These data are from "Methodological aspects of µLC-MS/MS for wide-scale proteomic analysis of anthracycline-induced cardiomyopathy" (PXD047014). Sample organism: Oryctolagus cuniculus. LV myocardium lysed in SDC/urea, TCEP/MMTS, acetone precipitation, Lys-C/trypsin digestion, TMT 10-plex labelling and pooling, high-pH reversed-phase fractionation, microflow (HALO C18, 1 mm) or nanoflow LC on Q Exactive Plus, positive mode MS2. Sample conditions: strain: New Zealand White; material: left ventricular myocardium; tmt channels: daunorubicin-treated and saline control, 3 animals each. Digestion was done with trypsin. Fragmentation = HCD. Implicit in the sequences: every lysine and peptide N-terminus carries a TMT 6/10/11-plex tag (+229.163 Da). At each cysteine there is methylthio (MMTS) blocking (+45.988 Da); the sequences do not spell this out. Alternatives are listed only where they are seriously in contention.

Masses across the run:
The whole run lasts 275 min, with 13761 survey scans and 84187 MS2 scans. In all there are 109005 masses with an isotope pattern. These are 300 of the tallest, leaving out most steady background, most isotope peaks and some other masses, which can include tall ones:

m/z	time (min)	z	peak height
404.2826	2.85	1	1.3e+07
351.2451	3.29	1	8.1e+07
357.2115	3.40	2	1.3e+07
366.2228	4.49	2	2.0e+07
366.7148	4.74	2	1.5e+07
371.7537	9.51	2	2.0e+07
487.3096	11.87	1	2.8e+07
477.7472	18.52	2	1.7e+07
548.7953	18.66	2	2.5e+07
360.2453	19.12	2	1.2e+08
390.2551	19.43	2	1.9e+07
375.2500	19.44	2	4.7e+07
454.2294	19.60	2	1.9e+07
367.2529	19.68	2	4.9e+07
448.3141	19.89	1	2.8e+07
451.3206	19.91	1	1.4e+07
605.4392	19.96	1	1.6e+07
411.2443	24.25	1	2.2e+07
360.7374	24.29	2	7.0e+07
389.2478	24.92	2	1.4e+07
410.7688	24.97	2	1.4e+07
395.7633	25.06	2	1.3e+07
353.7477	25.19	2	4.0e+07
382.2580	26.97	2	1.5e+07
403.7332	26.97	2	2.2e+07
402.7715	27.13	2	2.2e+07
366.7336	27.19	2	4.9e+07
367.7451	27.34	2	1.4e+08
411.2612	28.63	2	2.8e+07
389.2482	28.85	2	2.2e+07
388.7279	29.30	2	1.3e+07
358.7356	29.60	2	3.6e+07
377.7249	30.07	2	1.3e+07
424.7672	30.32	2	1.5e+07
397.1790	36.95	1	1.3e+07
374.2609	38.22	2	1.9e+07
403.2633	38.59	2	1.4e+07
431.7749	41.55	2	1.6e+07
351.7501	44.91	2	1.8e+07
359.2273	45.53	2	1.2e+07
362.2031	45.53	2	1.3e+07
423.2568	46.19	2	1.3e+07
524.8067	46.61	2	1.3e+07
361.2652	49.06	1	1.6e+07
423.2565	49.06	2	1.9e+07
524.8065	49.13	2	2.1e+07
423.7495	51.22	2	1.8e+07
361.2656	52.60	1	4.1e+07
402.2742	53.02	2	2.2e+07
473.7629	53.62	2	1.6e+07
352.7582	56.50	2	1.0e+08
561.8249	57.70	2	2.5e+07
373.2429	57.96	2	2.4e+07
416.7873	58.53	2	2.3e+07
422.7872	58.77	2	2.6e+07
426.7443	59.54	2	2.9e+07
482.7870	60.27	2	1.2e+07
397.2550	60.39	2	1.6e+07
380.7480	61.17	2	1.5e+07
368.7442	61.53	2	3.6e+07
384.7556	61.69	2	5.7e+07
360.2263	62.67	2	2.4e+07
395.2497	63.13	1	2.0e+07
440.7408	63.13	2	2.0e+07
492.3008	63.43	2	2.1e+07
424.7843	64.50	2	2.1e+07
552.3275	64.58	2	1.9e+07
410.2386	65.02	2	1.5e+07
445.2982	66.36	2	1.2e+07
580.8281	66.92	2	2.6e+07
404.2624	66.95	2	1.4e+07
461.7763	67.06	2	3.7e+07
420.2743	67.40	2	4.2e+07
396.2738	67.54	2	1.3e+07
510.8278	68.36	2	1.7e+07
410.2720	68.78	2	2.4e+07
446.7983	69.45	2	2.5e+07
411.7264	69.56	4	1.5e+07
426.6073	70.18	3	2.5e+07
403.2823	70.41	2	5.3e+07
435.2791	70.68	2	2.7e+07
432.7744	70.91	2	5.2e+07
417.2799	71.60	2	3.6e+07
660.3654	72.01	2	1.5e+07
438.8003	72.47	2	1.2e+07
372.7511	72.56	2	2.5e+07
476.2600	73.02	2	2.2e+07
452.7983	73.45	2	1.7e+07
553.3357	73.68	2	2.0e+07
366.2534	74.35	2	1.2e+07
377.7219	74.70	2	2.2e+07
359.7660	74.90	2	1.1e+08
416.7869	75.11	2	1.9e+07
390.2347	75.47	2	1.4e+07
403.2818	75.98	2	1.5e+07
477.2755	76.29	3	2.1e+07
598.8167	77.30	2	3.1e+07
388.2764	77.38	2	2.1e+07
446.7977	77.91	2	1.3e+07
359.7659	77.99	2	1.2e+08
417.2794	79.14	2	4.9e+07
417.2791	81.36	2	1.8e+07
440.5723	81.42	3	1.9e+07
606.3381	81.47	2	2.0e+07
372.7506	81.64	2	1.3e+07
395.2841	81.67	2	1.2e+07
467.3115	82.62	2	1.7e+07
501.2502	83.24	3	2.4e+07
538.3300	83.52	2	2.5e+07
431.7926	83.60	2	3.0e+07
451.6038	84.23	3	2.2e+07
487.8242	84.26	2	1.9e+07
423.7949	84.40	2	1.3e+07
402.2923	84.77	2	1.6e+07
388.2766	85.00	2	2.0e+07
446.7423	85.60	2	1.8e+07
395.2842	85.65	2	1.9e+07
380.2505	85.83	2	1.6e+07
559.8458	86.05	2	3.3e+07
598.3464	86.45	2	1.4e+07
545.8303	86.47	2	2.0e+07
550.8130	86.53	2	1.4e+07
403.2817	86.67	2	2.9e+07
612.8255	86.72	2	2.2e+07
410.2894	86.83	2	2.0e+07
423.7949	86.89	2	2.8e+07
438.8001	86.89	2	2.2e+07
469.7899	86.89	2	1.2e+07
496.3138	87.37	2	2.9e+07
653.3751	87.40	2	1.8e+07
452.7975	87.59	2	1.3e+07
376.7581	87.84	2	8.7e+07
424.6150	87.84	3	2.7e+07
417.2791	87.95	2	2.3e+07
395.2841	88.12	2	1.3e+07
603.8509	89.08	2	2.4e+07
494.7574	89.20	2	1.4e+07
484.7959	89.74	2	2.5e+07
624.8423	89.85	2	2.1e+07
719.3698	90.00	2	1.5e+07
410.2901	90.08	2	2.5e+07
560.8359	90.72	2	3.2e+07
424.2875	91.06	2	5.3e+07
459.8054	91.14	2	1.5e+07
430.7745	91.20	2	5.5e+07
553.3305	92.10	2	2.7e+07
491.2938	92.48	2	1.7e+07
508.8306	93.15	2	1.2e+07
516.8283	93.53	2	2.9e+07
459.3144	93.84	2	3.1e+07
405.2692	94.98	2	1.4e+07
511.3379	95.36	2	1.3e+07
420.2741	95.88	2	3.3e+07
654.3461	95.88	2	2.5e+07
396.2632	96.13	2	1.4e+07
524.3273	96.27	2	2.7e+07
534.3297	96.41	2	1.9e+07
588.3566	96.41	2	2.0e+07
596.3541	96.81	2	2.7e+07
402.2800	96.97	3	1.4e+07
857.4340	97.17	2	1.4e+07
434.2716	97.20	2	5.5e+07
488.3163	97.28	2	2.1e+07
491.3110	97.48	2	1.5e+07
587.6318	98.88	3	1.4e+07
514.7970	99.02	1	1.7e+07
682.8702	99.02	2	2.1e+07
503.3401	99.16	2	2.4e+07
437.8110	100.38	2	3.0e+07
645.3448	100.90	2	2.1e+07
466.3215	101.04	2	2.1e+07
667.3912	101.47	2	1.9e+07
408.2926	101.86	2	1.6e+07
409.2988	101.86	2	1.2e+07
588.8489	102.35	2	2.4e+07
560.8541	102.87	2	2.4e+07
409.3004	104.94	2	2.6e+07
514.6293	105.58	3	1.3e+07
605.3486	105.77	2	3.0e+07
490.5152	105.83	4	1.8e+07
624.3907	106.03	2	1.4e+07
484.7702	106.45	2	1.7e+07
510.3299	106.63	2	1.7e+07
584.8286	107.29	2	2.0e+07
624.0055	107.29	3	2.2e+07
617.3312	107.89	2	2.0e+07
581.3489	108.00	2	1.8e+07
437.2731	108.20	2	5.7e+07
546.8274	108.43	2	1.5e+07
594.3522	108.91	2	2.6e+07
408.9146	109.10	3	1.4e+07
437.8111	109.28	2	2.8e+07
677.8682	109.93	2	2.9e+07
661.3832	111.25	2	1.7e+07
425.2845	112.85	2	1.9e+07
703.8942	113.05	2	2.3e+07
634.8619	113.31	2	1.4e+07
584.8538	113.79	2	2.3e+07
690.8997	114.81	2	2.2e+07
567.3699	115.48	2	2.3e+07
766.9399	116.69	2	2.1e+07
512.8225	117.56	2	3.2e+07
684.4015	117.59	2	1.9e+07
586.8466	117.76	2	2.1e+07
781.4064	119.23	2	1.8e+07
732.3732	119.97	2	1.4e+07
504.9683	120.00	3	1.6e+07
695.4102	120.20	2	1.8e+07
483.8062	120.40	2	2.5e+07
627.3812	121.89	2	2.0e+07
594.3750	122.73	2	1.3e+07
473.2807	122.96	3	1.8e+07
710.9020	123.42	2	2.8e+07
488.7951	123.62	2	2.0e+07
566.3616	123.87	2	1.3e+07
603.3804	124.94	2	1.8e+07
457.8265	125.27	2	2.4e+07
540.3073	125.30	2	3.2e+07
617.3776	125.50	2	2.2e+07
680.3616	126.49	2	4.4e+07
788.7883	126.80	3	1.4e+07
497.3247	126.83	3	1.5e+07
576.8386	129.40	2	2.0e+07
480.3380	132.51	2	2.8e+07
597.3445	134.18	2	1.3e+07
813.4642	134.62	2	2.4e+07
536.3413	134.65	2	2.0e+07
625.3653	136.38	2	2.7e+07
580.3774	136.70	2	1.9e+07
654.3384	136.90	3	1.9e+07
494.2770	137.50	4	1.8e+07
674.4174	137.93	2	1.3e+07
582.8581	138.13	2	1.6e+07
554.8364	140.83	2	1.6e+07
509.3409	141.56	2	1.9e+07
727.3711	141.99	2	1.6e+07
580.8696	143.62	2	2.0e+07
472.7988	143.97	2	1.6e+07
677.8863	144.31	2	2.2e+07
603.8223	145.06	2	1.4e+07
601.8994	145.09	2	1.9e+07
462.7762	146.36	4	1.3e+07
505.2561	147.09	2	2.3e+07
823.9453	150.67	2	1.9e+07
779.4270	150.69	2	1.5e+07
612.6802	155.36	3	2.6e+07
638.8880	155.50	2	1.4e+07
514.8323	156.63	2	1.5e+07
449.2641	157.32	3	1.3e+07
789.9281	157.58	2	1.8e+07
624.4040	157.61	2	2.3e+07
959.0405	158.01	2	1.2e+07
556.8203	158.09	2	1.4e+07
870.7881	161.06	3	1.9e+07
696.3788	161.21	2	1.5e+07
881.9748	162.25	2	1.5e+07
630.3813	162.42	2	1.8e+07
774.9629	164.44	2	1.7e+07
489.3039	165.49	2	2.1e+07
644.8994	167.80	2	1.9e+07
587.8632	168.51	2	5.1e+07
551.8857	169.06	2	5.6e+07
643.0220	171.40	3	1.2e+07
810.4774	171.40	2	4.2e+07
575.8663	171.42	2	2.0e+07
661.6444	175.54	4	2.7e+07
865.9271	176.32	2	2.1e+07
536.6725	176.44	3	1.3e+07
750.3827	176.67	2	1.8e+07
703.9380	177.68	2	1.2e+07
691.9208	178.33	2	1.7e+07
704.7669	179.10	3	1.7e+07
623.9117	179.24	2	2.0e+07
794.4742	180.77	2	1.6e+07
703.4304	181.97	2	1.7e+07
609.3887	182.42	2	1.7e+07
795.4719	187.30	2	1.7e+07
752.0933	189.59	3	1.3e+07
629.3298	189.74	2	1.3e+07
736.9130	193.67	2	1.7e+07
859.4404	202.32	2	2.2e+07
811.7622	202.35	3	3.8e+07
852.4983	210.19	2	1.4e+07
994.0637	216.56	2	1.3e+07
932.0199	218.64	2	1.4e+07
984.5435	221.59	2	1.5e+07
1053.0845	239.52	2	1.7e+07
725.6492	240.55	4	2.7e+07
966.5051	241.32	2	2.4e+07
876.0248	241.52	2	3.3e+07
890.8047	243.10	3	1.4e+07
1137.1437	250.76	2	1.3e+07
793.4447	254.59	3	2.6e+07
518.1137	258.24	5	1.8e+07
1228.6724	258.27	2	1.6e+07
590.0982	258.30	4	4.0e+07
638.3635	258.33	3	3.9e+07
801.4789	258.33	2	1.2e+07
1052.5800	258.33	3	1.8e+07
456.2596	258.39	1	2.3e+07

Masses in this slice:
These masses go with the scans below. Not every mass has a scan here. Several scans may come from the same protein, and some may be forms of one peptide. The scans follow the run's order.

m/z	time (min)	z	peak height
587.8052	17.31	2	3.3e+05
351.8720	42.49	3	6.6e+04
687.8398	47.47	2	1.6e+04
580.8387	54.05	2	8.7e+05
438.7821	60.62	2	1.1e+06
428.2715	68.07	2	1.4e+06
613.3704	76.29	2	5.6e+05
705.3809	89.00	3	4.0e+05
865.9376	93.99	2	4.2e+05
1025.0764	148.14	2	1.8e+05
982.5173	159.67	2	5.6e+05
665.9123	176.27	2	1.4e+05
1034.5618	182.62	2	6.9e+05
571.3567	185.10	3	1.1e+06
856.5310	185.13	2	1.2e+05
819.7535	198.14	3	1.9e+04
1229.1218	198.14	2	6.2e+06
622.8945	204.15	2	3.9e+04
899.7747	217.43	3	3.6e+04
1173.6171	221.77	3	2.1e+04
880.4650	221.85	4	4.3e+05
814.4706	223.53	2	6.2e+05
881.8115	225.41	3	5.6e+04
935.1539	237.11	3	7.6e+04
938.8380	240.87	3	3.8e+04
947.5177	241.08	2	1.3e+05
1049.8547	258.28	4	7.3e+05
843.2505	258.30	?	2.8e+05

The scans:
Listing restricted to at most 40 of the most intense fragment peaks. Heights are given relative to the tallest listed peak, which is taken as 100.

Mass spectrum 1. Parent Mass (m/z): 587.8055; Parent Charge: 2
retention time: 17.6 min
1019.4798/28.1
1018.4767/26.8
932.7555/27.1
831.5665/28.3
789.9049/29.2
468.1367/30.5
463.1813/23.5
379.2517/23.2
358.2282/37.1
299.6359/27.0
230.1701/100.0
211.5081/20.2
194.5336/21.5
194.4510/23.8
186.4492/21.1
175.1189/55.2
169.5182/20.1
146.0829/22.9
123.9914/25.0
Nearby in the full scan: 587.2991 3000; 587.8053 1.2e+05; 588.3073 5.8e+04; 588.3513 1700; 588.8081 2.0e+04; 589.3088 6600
Ranking: no peptide assigned

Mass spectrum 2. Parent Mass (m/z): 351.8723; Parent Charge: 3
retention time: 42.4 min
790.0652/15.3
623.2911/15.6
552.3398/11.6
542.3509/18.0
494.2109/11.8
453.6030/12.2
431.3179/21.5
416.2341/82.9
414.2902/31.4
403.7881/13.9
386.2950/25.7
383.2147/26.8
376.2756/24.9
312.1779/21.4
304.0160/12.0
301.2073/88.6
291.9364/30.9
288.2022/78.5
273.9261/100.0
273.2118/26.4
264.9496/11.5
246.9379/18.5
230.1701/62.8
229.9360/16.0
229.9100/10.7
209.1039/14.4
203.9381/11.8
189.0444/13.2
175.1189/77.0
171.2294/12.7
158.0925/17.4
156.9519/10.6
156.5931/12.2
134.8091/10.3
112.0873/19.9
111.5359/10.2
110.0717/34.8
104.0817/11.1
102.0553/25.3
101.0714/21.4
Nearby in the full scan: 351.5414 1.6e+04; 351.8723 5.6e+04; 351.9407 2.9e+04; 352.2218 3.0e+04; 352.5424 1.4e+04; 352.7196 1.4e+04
Ranking: {"ALQEAHR": "moderate, 80%"}
From: 2-methoxy-6-polyprenyl-1,4-benzoquinol methylase, mitochondrial (COQ5, G1T897), if the peptide is right
Peaks accounted for:
y1 175.12
y2 312.18
y2 2+ 156.59
y3 383.21
b1 301.21
b2 414.29
b3 542.35
y1-NH3 158.09
y5-NH3 623.29
a1 273.21
a2 386.30
imm. Q 101.07
imm. E 102.06
imm. H 110.07
imm. R-NH3 112.09
intact tag 230.17

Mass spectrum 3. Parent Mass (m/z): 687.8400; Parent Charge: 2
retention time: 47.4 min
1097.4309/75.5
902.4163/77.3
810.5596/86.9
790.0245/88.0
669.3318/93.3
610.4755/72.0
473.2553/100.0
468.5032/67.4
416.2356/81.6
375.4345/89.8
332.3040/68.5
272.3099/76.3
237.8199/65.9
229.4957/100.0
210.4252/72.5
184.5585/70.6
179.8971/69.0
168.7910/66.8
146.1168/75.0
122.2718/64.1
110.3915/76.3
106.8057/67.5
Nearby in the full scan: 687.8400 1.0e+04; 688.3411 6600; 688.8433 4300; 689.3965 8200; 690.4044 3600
Ranking: {"QDPPETSESR": "weak, 60%"}
From: Laminin subunit alpha-4 (LAMA4, G1SXN3), if the peptide is right
Peaks accounted for:
y8 902.42
b2 473.26

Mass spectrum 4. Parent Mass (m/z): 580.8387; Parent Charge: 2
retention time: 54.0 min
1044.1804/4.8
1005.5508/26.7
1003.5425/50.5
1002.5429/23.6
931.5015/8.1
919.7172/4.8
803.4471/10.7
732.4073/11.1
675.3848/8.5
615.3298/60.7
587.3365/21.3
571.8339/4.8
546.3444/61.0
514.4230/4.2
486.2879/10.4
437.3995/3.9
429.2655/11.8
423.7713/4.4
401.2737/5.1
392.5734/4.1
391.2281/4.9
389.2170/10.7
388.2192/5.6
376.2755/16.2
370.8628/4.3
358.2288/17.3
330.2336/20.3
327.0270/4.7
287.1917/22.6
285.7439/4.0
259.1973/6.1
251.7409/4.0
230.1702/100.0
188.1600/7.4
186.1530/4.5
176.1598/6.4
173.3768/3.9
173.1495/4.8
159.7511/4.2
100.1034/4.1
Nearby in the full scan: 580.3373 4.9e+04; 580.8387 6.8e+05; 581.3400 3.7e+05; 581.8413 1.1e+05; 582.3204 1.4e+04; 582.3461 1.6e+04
Ranking: {"GAAGEP(+15.99)GK": "moderate, 75%"}
From: Collagen type I alpha 1 chain (COL1A1, G1T4A5), if the peptide is right
Peaks accounted for:
y1 376.28
y3 546.34
y4 675.38
y5 732.41
y6 803.45
b1 287.19
b2 358.23
b3 429.27
b4 486.29
b5 615.33
a1 259.20
a2 330.23
a3 401.27
a5 587.34
precursor-H2O 2+ 571.83
intact tag 230.17

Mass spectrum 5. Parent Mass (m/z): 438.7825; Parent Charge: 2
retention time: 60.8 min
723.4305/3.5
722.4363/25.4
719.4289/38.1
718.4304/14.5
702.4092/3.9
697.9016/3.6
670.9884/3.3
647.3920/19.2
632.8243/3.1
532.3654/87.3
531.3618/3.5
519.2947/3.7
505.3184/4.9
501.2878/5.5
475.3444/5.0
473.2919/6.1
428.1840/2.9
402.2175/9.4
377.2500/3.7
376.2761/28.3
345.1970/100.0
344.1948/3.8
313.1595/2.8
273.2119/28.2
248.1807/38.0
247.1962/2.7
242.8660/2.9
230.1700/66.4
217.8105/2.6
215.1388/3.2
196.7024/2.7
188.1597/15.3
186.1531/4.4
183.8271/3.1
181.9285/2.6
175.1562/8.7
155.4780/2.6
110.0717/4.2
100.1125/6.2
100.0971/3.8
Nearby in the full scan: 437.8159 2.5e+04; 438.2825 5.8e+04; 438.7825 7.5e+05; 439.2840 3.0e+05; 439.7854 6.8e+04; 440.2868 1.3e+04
Ranking: no reliable match

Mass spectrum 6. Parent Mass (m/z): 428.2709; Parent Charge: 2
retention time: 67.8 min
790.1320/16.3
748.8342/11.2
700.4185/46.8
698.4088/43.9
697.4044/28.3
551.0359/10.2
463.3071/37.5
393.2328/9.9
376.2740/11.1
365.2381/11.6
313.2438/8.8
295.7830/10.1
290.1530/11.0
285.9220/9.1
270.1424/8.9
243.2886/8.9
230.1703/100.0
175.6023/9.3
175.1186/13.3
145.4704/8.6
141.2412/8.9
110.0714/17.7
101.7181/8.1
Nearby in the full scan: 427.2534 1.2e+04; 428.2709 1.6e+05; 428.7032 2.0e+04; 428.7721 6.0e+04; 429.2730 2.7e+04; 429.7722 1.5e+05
Ranking: none found

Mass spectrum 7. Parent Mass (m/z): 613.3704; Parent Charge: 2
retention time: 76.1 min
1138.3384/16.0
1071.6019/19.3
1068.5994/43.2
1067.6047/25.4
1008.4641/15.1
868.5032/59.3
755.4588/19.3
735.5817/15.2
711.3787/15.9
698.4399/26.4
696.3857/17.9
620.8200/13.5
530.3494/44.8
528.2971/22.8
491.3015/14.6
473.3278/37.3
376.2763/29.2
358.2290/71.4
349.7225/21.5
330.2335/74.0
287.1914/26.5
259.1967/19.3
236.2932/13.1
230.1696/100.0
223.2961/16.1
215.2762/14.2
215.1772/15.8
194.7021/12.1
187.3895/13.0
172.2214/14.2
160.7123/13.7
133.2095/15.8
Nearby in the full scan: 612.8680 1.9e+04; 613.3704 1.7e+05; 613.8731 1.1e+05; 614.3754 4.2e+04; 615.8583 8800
Ranking: {"GAP(+15.99)GPAGPK": "strong, 90%"}
From: Collagen type I alpha 1 chain (COL1A1, G1T4A5)
Peaks accounted for:
y1 376.28
y2 473.33
y3 530.35
y5 698.44
y5 2+ 349.72
y6 755.46
y7 868.50
b1 287.19
b2 358.23
b4 528.30
b6 696.39
a1 259.20
a2 330.23
intact tag 230.17

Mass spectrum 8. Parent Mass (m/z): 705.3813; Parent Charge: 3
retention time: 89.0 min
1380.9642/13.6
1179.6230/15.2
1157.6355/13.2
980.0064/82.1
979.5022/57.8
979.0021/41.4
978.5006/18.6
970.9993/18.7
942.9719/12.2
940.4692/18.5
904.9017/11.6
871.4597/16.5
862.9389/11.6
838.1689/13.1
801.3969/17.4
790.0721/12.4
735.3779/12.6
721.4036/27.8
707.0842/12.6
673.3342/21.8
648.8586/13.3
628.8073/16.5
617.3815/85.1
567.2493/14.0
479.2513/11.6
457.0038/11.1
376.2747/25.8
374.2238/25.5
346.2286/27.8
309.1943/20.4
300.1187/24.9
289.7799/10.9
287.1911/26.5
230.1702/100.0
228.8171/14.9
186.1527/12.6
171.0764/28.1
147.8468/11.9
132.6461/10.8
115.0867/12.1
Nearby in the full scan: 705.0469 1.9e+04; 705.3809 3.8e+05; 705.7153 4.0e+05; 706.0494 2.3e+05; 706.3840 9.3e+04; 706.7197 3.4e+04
Ranking: {"GSP(+15.99)GEAGRP(+15.99)GEAGLP(+15.99)GAK": "weak, 40%"}
From: Collagen type I alpha 1 chain (COL1A1, G1T4A5), if the peptide is right
Peaks accounted for:
y1 376.27
y4 617.38
y4 2+ 309.19
y10 1157.64
y13 2+ 721.40
b1 287.19
b2 374.22
b5 673.33
b7 801.40
b8 2+ 479.25
b11 2+ 628.81
y11-NH3 2+ 648.86
b8-NH3 940.47
a2 346.23
internal P(+15.99)GE 300.12
intact tag 230.17

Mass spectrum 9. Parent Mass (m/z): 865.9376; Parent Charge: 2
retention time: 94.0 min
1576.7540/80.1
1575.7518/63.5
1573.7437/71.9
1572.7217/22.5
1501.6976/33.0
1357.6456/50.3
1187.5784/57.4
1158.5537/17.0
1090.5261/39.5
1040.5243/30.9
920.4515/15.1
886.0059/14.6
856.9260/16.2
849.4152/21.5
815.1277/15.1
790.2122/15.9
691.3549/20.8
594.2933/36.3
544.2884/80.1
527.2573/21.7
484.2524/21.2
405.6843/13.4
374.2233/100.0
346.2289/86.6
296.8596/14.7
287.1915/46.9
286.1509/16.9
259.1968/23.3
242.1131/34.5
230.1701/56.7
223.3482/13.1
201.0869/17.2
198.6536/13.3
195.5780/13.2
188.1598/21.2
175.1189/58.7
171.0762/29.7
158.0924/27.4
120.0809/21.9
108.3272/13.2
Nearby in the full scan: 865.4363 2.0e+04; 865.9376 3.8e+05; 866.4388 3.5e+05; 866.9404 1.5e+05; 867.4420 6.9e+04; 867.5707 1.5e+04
Ranking: {"GSP(+15.99)GPP(+15.99)GATGFP(+15.99)GAAGR": "moderate, 70%"}
From: Collagen type I alpha 1 chain (COL1A1, G1T4A5), if the peptide is right
Peaks accounted for:
y1 175.12
y7 691.35
y9 849.42
y10 920.45
y12 1090.53
y13 2+ 594.29
b1 287.19
b2 374.22
b4 544.29
b10 1040.52
b11 1187.58
b13 1357.65
y1-NH3 158.09
y3-NH3 286.15
y6-NH3 527.26
a1 259.20
a2 346.23
precursor-H2O 2+ 856.93
internal P(+15.99)G 171.08
internal SP(+15.99) 201.09
internal P(+15.99)GA 242.11
imm. F 120.08
intact tag 230.17

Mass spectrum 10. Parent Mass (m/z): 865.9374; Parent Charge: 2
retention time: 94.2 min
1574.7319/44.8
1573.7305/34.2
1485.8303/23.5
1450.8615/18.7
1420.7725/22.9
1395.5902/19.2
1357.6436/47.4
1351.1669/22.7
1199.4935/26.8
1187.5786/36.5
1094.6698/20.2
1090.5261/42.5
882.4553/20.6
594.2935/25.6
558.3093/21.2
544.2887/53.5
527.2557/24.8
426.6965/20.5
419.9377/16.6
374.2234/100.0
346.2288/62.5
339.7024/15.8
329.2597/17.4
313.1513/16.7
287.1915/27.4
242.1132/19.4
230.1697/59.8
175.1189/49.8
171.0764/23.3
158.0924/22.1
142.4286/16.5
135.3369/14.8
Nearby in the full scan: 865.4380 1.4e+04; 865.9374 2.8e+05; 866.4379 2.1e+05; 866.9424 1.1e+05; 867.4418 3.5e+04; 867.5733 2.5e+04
Ranking: {"GSP(+15.99)GPP(+15.99)GATGFP(+15.99)GAAGR": "moderate, 70%"}
From: Collagen type I alpha 1 chain (COL1A1, G1T4A5), if the peptide is right
Peaks accounted for:
y1 175.12
y12 1090.53
y13 2+ 594.29
b1 287.19
b2 374.22
b4 544.29
b8 882.46
b11 1187.58
y1-NH3 158.09
y6-NH3 527.26
a2 346.23
internal P(+15.99)G 171.08
internal P(+15.99)GA 242.11
internal P(+15.99)GAA 313.15
intact tag 230.17

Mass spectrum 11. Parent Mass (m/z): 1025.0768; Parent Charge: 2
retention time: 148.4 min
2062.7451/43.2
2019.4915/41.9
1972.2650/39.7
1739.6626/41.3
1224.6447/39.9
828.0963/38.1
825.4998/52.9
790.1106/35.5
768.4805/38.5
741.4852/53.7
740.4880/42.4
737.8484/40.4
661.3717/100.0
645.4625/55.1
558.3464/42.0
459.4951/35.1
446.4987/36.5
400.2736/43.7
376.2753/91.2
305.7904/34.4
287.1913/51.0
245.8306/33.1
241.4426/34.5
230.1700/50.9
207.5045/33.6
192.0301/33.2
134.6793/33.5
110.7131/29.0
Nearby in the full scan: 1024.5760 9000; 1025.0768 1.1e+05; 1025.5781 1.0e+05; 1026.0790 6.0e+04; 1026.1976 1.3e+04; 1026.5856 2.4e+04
Ranking: {"GLTGPIGPP(+15.99)GPAGAP(+15.99)GDK": "very weak, 35%"}
From: Collagen type I alpha 1 chain (COL1A1, G1T4A5), if the peptide is right
Peaks accounted for:
y1 376.28
y4 661.37
y11 1224.64
b1 287.19
b2 400.27
b4 558.35
b6 768.48
b7 825.50
a6 740.49
intact tag 230.17

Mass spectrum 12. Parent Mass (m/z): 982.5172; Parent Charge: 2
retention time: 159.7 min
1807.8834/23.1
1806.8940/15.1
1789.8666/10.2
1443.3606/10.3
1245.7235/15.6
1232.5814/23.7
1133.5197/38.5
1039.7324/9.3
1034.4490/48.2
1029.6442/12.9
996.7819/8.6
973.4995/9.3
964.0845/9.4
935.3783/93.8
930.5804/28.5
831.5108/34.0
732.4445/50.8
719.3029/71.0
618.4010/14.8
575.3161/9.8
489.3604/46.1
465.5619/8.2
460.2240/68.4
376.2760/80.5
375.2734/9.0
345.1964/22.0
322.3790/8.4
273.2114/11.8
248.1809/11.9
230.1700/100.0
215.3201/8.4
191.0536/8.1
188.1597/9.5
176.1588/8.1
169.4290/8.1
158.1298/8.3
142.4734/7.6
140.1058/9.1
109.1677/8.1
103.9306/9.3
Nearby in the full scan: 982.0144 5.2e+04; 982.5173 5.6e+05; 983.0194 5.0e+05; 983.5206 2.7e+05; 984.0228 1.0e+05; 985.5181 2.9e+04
Ranking: {"DDSGDTDVVVNELK": "very strong, 99%"}
From: Propionate--CoA ligase (ACSS1, G1T4S6)
Peaks accounted for:
y1 376.28
y2 489.36
y3 618.40
y4 732.44
y5 831.51
y6 930.58
y7 1029.64
y9 1245.72
b1 345.20
b2 460.22
b5 719.30
b7 935.38
b8 1034.45
b9 1133.52
b10 1232.58
precursor-H2O 2+ 973.50
intact tag 230.17

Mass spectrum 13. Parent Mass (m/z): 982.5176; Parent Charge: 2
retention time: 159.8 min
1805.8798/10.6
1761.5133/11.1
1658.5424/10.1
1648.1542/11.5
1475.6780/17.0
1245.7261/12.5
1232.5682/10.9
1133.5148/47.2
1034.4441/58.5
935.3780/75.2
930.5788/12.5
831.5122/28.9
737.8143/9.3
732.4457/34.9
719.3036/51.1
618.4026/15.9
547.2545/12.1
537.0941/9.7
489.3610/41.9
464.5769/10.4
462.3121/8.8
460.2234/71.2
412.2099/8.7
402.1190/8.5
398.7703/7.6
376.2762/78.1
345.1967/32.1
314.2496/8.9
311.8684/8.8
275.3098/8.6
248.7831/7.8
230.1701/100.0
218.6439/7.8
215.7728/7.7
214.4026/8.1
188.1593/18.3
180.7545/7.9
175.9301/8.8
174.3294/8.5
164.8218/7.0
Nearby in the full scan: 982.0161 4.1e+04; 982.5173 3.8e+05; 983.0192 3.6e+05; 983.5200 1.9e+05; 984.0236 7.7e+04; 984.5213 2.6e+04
Same precursor as scan 12 and at about the same time. Shared peaks include that scan's b9, y1, y2, y3, y4, y5, y6 and y9.
Ranking: {"DDSGDTDVVVNELK": "very strong, 99%"}
From: Propionate--CoA ligase (ACSS1, G1T4S6)
Peaks accounted for:
y1 376.28
y2 489.36
y3 618.40
y4 732.45
y5 831.51
y6 930.58
y9 1245.73
b1 345.20
b2 460.22
b3 547.25
b5 719.30
b7 935.38
b8 1034.44
b9 1133.51
b12 1475.68
intact tag 230.17

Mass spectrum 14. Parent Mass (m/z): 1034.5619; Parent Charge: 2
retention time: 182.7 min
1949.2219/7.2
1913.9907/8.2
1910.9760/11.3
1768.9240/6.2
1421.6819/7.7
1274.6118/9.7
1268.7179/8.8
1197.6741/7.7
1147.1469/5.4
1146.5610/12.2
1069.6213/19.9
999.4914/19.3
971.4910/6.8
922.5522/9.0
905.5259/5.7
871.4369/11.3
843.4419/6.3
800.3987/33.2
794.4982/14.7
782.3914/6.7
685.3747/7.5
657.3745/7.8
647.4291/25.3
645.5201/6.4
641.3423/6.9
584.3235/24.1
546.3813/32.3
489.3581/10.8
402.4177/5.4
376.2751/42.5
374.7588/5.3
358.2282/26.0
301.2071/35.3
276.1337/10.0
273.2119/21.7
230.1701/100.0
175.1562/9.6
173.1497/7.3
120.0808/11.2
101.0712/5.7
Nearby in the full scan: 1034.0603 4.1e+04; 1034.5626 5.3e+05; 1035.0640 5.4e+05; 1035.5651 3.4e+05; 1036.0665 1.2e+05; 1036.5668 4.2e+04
Ranking: {"AGPETDAQFQFTGIK": "very strong, 99%"}
From: ATP synthase membrane subunit DAPIT (A0A5F9DT70)
Peaks accounted for:
y1 376.28
y2 489.36
y3 546.38
y4 647.43
y5 794.50
y6 922.55
y7 1069.62
y8 1197.67
y9 1268.72
b1 301.21
b2 358.23
b4 584.32
b5 685.37
b6 800.40
b7 871.44
b8 999.49
b9 1146.56
b10 1274.61
b11 1421.68
y6-NH3 905.53
b6-H2O 782.39
a1 273.21
a5 657.37
a7 843.44
internal QF 276.13
imm. Q 101.07
imm. F 120.08
intact tag 230.17

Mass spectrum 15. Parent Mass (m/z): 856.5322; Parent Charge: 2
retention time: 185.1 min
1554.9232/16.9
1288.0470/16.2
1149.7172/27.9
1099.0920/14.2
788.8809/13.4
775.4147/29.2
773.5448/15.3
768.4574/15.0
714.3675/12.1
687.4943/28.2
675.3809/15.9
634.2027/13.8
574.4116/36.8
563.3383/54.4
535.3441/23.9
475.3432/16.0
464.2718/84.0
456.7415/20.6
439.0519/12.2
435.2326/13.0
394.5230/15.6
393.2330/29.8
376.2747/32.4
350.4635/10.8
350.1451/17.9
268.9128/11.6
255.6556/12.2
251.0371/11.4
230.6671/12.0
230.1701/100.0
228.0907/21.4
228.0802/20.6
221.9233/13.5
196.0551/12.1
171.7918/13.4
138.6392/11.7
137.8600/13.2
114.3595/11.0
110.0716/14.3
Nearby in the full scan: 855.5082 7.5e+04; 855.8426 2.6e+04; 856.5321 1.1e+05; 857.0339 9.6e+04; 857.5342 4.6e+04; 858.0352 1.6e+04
Ranking: {"YAVPDHILVVK": "very strong, 99%"}
From: Propionate--CoA ligase (ACSS1, G1T4S6)
Peaks accounted for:
y1 376.27
y2 475.34
y3 574.41
y4 687.49
y8 1149.72
b1 393.23
b2 464.27
b3 563.34
b5 775.41
b6 2+ 456.74
a3 535.34
internal PDH 350.15
internal PDHILV 675.38
imm. H 110.07
intact tag 230.17

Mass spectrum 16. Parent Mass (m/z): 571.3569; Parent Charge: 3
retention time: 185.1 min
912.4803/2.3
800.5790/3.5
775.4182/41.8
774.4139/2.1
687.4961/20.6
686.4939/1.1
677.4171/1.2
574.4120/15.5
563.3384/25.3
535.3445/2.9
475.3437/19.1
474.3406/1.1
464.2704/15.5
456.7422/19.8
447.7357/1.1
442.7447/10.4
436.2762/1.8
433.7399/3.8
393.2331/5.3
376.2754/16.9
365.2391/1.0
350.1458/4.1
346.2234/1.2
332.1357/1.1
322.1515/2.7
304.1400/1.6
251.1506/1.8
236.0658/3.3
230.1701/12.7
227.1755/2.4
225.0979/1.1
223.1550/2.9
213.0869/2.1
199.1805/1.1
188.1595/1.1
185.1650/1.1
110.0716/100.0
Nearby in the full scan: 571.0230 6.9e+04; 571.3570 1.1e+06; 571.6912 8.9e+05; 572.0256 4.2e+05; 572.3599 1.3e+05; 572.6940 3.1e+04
The same neutral mass as scan 15, in a different charge state and at about the same time. The peaks in common include scan 15's b2, b3, b5, b6 2+, y1, y2, y3 and y4.
Ranking: {"YAVPDHILVVK": "very strong, 99%"}
From: Propionate--CoA ligase (ACSS1, G1T4S6)
Peaks accounted for:
y1 376.28
y2 475.34
y3 574.41
y4 687.50
y5 800.58
b1 393.23
b2 464.27
b3 563.34
b5 775.42
b6 912.48
b6 2+ 456.74
b6-H2O 2+ 447.74
a1 365.24
a2 436.28
a3 535.34
internal IL-CO 199.18
internal PD 213.09
internal HI-CO 223.16
internal IL 227.18
internal HI 251.15
internal PDH 350.15
imm. H 110.07
intact tag 230.17

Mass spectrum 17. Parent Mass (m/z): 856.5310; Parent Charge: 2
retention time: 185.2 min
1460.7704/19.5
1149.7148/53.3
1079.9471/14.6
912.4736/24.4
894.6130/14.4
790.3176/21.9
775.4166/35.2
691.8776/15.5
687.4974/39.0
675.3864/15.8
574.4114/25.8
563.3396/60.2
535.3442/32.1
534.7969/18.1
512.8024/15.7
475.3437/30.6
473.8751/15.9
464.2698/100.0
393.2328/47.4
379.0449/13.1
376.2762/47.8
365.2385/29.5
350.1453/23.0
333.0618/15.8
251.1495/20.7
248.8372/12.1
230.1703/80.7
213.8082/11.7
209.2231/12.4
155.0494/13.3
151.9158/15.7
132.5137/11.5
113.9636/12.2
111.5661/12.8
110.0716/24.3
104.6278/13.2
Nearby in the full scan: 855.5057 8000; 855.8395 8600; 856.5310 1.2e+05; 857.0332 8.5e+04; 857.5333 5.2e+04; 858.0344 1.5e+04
The same neutral mass as scan 16, in a different charge state and at about the same time. Recurring here: scan 16's b2, b3, b5, b6, y1, y2, y3 and y4.
Ranking: {"YAVPDHILVVK": "very strong, 99%"}
From: Propionate--CoA ligase (ACSS1, G1T4S6)
Peaks accounted for:
y1 376.28
y2 475.34
y3 574.41
y4 687.50
y8 1149.71
b1 393.23
b2 464.27
b3 563.34
b5 775.42
b6 912.47
a1 365.24
a3 535.34
internal HI 251.15
internal PDH 350.15
imm. H 110.07
intact tag 230.17

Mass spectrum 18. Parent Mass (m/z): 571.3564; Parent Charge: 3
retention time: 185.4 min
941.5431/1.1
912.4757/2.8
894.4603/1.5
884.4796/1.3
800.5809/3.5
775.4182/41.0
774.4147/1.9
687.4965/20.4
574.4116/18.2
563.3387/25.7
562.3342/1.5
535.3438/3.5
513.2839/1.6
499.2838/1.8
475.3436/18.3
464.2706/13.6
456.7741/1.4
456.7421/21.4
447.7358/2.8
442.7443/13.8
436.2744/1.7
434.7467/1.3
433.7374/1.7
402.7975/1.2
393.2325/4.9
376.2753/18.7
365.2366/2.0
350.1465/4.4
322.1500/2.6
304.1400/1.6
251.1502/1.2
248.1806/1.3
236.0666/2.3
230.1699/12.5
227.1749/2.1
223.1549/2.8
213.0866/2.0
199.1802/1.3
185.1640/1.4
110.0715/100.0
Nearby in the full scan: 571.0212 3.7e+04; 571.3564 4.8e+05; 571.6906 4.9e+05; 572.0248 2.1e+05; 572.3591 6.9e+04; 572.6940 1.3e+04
The same neutral mass as scan 17, in a different charge state and at about the same time. The peaks in common include scan 17's b2, b3, b5, b6, y1, y2, y3 and y4.
Ranking: {"YAVPDHILVVK": "very strong, 99%"}
From: Propionate--CoA ligase (ACSS1, G1T4S6)
Peaks accounted for:
y1 376.28
y2 475.34
y3 574.41
y4 687.50
y5 800.58
b1 393.23
b2 464.27
b3 563.34
b5 775.42
b6 912.48
b6 2+ 456.74
b7 2+ 513.28
b6-H2O 894.46
b6-H2O 2+ 447.74
a1 365.24
a2 436.27
a3 535.34
a6 884.48
internal IL-CO 199.18
internal PD 213.09
internal HI-CO 223.15
internal IL 227.17
internal HI 251.15
internal PDH 350.15
imm. H 110.07
intact tag 230.17

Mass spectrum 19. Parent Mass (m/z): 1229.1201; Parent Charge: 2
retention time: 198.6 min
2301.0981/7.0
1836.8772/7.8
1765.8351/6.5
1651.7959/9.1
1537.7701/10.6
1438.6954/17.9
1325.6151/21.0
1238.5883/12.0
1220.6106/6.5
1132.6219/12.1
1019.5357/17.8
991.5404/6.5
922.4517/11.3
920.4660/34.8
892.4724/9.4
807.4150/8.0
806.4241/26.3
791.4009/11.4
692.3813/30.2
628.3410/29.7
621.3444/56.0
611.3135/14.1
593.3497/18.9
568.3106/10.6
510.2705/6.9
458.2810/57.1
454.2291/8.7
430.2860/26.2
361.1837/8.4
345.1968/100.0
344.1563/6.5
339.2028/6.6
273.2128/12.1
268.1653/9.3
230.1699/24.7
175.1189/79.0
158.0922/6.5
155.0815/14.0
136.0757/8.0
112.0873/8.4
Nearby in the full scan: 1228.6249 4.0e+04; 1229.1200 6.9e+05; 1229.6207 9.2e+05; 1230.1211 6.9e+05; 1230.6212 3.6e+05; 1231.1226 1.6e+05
Ranking: {"DLYANNVLSGGTTMYPGIADR": "very strong, 99%"}
From: Actin, aortic smooth muscle (ACTA2, P62740)
Peaks accounted for:
y1 175.12
y3 361.18
y6 628.34
y7 791.40
y8 922.45
y12 1238.59
y13 1325.62
y14 1438.70
y15 1537.77
y16 1651.80
y17 1765.84
y18 1836.88
b1 345.20
b2 458.28
b3 621.34
b4 692.38
b5 806.42
b6 920.47
b7 1019.54
b8 1132.62
y1-NH3 158.09
y3-NH3 344.16
y6-NH3 611.31
a2 430.29
a3 593.35
a6 892.47
a7 991.54
precursor-NH3 2+ 1220.61
internal PG 155.08
internal PGI 268.17
internal PGIA 339.20
internal PGIAD 454.23
imm. R-NH3 112.09
imm. Y 136.08
intact tag 230.17

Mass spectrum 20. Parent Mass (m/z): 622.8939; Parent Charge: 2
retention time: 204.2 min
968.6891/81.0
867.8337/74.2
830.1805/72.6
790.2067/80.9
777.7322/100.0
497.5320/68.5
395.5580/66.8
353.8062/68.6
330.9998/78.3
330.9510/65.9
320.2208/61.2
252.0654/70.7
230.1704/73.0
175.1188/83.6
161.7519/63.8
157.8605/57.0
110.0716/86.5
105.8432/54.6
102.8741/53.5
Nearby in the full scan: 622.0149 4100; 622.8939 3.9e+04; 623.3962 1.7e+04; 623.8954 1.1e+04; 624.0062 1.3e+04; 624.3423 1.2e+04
Ranking: unidentified

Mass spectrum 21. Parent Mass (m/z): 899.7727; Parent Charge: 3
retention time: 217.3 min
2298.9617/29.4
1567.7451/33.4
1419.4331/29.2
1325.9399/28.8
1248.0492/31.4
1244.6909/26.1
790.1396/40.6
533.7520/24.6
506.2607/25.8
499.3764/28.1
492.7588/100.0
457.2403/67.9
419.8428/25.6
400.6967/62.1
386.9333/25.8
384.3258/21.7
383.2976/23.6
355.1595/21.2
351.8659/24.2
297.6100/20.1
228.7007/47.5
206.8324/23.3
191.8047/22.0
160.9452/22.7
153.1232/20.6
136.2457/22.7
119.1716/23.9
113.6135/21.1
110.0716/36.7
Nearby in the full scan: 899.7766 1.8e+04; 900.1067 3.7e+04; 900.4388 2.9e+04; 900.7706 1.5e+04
Ranking: {"DNFHGLAIFLDTYPNDETTER": "weak, 60%"}
From: Lectin, mannose binding 2 (LMAN2, A0A5F9D3R8), if the peptide is right
Peaks accounted for:
y4 506.26
b5 2+ 400.70
b6 2+ 457.24
b7 2+ 492.76
imm. H 110.07

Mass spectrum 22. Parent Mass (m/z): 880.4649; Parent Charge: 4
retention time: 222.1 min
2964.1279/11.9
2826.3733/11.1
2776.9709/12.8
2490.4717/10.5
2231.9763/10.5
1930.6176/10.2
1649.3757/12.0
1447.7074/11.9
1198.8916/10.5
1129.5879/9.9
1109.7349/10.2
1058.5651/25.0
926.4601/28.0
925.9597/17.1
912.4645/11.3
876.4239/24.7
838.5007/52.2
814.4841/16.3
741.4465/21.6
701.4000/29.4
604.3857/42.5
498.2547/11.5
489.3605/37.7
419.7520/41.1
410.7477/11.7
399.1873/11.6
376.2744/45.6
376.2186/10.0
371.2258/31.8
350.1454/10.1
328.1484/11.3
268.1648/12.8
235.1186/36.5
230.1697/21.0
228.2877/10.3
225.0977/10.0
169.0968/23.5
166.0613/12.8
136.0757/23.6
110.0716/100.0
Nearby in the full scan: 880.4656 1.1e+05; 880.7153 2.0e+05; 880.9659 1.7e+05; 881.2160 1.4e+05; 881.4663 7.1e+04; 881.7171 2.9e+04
Ranking: {"LGTAEIEDAMADHPAVPETAVIGYPHDIK": "strong, 90%"}
From: Propionate--CoA ligase (ACSS1, G1T4S6)
Peaks accounted for:
y1 376.27
y2 489.36
y3 604.39
y4 741.45
y4 2+ 371.23
y5 838.50
y5 2+ 419.75
b5 701.40
b6 814.48
b8 1058.57
b9 1129.59
b15 2+ 876.42
b16 2+ 925.96
y5-H2O 2+ 410.75
internal PA 169.10
internal HP 235.12
internal PAV 268.16
internal PET 328.15
internal DHP 350.15
internal PETA 399.19
internal PETAV 498.25
imm. H 110.07
imm. Y 136.08
intact tag 230.17
b16 2+ isotope 926.46

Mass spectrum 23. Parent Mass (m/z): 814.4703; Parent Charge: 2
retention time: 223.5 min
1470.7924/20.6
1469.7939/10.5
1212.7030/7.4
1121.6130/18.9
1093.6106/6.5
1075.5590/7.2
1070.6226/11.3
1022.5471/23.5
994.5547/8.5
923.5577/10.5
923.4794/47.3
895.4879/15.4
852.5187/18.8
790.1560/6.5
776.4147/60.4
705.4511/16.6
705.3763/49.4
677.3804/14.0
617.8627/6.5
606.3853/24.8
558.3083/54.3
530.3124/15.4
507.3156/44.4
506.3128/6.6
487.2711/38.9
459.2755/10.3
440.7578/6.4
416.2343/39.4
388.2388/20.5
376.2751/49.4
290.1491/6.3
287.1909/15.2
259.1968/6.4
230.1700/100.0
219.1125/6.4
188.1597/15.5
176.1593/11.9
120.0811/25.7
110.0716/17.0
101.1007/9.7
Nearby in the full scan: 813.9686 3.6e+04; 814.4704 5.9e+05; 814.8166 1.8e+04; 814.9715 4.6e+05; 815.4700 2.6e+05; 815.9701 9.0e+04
Ranking: {"GEAAFAFVVMK": "very strong, 99%"}
From: Propionate--CoA ligase (ACSS1, G1T4S6)
Peaks accounted for:
y1 376.28
y2 507.32
y3 606.39
y4 705.45
y5 852.52
y6 923.56
y7 1070.62
y9 1212.70
b1 287.19
b2 416.23
b3 487.27
b4 558.31
b5 705.38
b6 776.41
b7 923.48
b8 1022.55
b9 1121.61
a1 259.20
a2 388.24
a3 459.28
a4 530.31
a5 677.38
a7 895.49
a8 994.55
internal AF 219.11
internal AAF 290.15
imm. F 120.08
intact tag 230.17

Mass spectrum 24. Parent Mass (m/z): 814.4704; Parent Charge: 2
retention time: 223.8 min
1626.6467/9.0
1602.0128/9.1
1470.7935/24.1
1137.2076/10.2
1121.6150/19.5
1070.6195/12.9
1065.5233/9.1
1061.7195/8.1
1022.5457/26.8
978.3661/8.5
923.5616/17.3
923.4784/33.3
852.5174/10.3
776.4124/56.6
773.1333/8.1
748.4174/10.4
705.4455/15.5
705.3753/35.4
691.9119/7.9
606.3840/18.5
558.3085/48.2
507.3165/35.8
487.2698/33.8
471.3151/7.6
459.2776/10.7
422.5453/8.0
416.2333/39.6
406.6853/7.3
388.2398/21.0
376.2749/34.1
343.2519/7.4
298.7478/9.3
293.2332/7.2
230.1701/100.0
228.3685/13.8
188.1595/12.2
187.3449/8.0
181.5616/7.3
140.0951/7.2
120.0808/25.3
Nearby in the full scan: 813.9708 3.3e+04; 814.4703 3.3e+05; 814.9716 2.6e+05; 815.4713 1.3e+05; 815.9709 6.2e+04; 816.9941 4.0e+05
Same precursor as scan 23 and at about the same time. Shared peaks include scan 23's b9, y1, y2, y3, y4, y5, y6 and y7.
Ranking: {"GEAAFAFVVMK": "very strong, 99%"}
From: Propionate--CoA ligase (ACSS1, G1T4S6)
Peaks accounted for:
y1 376.27
y2 507.32
y3 606.38
y4 705.45
y5 852.52
y6 923.56
y7 1070.62
b2 416.23
b3 487.27
b4 558.31
b5 705.38
b6 776.41
b7 923.48
b8 1022.55
b9 1121.62
a2 388.24
a3 459.28
a6 748.42
imm. F 120.08
intact tag 230.17

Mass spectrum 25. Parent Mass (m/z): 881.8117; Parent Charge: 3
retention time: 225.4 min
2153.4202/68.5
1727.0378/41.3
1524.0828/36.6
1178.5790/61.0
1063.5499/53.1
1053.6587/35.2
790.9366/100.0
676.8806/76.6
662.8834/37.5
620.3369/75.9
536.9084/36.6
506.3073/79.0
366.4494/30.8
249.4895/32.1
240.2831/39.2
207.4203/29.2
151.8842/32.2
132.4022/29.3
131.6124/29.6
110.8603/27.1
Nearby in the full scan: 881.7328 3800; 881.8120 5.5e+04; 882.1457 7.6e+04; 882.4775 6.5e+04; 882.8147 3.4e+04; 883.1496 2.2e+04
Ranking: {"EMRPLPGTQLLDVAGGTGDIAFR": "weak, 60%"}
From: 2-methoxy-6-polyprenyl-1,4-benzoquinol methylase, mitochondrial (COQ5, G1T897), if the peptide is right
Peaks accounted for:
y4 506.31
y11 1063.55
y12 1178.58
b9 2+ 620.34
b10 2+ 676.88
b12 2+ 790.94

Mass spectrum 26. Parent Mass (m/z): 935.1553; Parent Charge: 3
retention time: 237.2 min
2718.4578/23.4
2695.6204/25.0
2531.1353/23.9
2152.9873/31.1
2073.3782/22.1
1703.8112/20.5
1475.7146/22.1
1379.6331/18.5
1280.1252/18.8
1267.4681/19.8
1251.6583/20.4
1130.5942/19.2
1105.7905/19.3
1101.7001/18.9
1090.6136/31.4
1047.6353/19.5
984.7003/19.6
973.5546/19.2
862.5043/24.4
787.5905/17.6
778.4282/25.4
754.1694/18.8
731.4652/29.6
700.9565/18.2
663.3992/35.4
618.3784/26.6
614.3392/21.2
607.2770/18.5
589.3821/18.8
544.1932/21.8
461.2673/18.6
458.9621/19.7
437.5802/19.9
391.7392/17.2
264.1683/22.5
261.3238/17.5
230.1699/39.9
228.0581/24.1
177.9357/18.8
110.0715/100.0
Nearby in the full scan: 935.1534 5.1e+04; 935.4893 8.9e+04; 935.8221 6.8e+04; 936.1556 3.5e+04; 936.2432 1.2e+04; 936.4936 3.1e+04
Ranking: {"LFQLMVEHTPDEENIDWTK": "strong, 90%"}
From: Lectin, mannose binding 2 (LMAN2, A0A5F9D3R8)
Peaks accounted for:
y3 663.40
y4 778.43
y10 1475.71
b3 618.38
b4 731.47
b5 862.50
b7 1090.61
b8 2+ 614.34
imm. H 110.07
intact tag 230.17

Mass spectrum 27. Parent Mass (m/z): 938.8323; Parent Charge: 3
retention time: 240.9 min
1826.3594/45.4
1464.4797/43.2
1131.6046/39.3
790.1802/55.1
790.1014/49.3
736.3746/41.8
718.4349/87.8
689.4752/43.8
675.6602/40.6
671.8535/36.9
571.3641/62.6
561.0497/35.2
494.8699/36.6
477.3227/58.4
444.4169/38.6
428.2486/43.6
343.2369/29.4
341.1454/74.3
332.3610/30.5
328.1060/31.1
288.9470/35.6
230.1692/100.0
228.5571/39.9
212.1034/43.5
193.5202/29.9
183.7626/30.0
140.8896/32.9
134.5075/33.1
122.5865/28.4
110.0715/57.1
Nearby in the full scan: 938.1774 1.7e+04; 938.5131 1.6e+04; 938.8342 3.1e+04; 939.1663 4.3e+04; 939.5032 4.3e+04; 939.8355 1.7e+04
Ranking: {"VLEFHFEPNEYFTNEVLTK": "strong, 90%"}
From: Nucleosome assembly protein 1 like 1 (NAP1L1, A0A5F9DPZ4)
Peaks accounted for:
y2 477.32
y4 689.48
b3 571.36
b4 718.43
b5 2+ 428.25
b7 1131.60
b9 2+ 671.85
b10 2+ 736.37
internal EPN 341.15
imm. H 110.07
intact tag 230.17

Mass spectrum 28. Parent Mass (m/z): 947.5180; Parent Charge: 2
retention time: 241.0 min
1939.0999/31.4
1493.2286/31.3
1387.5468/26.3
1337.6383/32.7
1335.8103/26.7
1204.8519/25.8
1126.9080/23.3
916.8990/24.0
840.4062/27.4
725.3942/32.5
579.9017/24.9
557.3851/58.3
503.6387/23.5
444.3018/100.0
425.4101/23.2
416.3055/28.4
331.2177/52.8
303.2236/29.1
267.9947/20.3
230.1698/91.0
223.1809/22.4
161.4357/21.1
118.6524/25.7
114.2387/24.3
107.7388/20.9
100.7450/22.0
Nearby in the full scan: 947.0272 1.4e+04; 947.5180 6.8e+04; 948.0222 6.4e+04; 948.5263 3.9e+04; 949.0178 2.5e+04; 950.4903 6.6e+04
Ranking: {"TIIPWDVDTVCK": "strong, 90%"}
From: 2-oxoisovalerate dehydrogenase subunit beta, mitochondrial (BCKDHB, A0A5F9C4A1)
Peaks accounted for:
y4 725.39
y5 840.41
y9 1337.64
b1 331.22
b2 444.30
b3 557.39
a1 303.22
a2 416.31
intact tag 230.17

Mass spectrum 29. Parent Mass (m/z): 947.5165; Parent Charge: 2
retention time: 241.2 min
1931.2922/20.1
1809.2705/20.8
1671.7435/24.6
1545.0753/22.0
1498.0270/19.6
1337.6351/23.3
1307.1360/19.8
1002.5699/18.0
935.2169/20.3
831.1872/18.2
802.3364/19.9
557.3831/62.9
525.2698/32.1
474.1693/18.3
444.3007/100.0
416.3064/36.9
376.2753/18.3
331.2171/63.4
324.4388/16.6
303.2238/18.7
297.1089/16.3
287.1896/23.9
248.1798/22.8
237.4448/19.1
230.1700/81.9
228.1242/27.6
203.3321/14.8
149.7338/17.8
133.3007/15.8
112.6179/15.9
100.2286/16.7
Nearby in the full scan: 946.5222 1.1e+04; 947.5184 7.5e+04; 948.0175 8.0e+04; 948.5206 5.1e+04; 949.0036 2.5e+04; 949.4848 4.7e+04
Same precursor as scan 28 and at about the same time. The peaks in common include that scan's b1, b2, b3 and y9.
Ranking: {"TIIPWDVDTVCK": "strong, 90%"}
From: 2-oxoisovalerate dehydrogenase subunit beta, mitochondrial (BCKDHB, A0A5F9C4A1)
Peaks accounted for:
y1 376.28
y2 525.27
y9 1337.64
b1 331.22
b2 444.30
b3 557.38
a1 303.22
a2 416.31
intact tag 230.17

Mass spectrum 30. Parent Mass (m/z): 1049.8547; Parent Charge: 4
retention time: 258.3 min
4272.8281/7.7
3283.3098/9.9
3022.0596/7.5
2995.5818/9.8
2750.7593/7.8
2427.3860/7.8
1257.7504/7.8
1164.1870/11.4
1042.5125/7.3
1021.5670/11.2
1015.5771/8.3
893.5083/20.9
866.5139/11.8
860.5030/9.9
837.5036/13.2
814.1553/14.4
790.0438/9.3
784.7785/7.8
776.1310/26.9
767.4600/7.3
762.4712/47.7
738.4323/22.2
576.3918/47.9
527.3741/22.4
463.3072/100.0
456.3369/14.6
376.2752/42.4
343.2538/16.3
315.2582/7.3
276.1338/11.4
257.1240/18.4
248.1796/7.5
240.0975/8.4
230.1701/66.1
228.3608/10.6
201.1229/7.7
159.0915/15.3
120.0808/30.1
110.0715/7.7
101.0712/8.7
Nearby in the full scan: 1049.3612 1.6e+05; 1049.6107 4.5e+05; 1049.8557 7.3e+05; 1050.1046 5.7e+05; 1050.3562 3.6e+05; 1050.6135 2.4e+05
Ranking: {"IIAPPERKYSVWIGGSILASLSTFQQMWISK at M+2": "strong, 90%"}
From: Actin, aortic smooth muscle (ACTA2, P62740) (or a close relative)
Peaks accounted for:
y1 376.28
y2 463.31
y3 576.39
y4 762.47
y5 893.51
y6 1021.57
b1 343.25
b2 456.34
b3 527.37
b16 3+ 738.43
b17 3+ 776.13
b19 3+ 837.50
b20 3+ 866.51
a1 315.26
internal SI 201.12
internal QQ 257.12
internal FQ 276.13
imm. Q 101.07
imm. F 120.08
imm. W 159.09
intact tag 230.17

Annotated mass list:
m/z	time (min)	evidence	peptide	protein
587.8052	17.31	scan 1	not assigned	-
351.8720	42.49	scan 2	ALQEAHR (uncertain)	COQ5, if the peptide is right
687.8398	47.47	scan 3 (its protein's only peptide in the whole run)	QDPPETSESR (uncertain)	LAMA4, if the peptide is right (rests on one peptide)
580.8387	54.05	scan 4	GAAGEP(+15.99)GK (uncertain)	COL1A1, if the peptide is right
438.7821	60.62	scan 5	not assigned	-
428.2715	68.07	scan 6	not assigned	-
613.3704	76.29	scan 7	GAP(+15.99)GPAGPK	COL1A1
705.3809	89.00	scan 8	GSP(+15.99)GEAGRP(+15.99)GEAGLP(+15.99)GAK (only a guess)	COL1A1, if the peptide is right
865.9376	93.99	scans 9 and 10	GSP(+15.99)GPP(+15.99)GATGFP(+15.99)GAAGR (uncertain)	COL1A1, if the peptide is right
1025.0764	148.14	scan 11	GLTGPIGPP(+15.99)GPAGAP(+15.99)GDK (only a guess)	COL1A1, if the peptide is right
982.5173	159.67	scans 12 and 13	DDSGDTDVVVNELK	ACSS1
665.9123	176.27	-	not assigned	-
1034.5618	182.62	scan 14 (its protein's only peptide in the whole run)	AGPETDAQFQFTGIK	ATP synthase membrane subunit DAPIT (A0A5F9DT70) (rests on one peptide)
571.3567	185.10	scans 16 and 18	YAVPDHILVVK	ACSS1
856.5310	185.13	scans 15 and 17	YAVPDHILVVK	ACSS1
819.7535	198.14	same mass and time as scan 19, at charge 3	DLYANNVLSGGTTMYPGIADR	ACTA2
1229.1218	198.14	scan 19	DLYANNVLSGGTTMYPGIADR	ACTA2
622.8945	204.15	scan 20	not assigned	-
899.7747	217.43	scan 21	DNFHGLAIFLDTYPNDETTER (uncertain)	LMAN2, if the peptide is right
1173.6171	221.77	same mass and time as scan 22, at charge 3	LGTAEIEDAMADHPAVPETAVIGYPHDIK	ACSS1
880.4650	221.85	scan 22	LGTAEIEDAMADHPAVPETAVIGYPHDIK	ACSS1
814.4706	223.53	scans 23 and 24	GEAAFAFVVMK	ACSS1
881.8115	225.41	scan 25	EMRPLPGTQLLDVAGGTGDIAFR (uncertain)	COQ5, if the peptide is right
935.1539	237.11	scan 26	LFQLMVEHTPDEENIDWTK	LMAN2
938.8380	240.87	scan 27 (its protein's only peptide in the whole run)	VLEFHFEPNEYFTNEVLTK	NAP1L1 (rests on one peptide)
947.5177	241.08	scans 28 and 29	TIIPWDVDTVCK	BCKDHB
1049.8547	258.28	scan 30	IIAPPERKYSVWIGGSILASLSTFQQMWISK at M+2	ACTA2 (or a close relative)
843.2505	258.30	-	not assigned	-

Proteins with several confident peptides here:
- Scans 12, 13, 15, 16, 17, 18, 22, 23 and 24: 4 peptides of Propionate--CoA ligase (ACSS1, G1T4S6). These scans cover residues 502-555 and 565-575 of its 631 residues.
- Scans 19 and 30: 2 peptides of Actin, aortic smooth muscle (ACTA2, P62740). These scans cover residues 294-314 and 331-361 of its 377 residues. 1 of the peptides could also come from a close relative.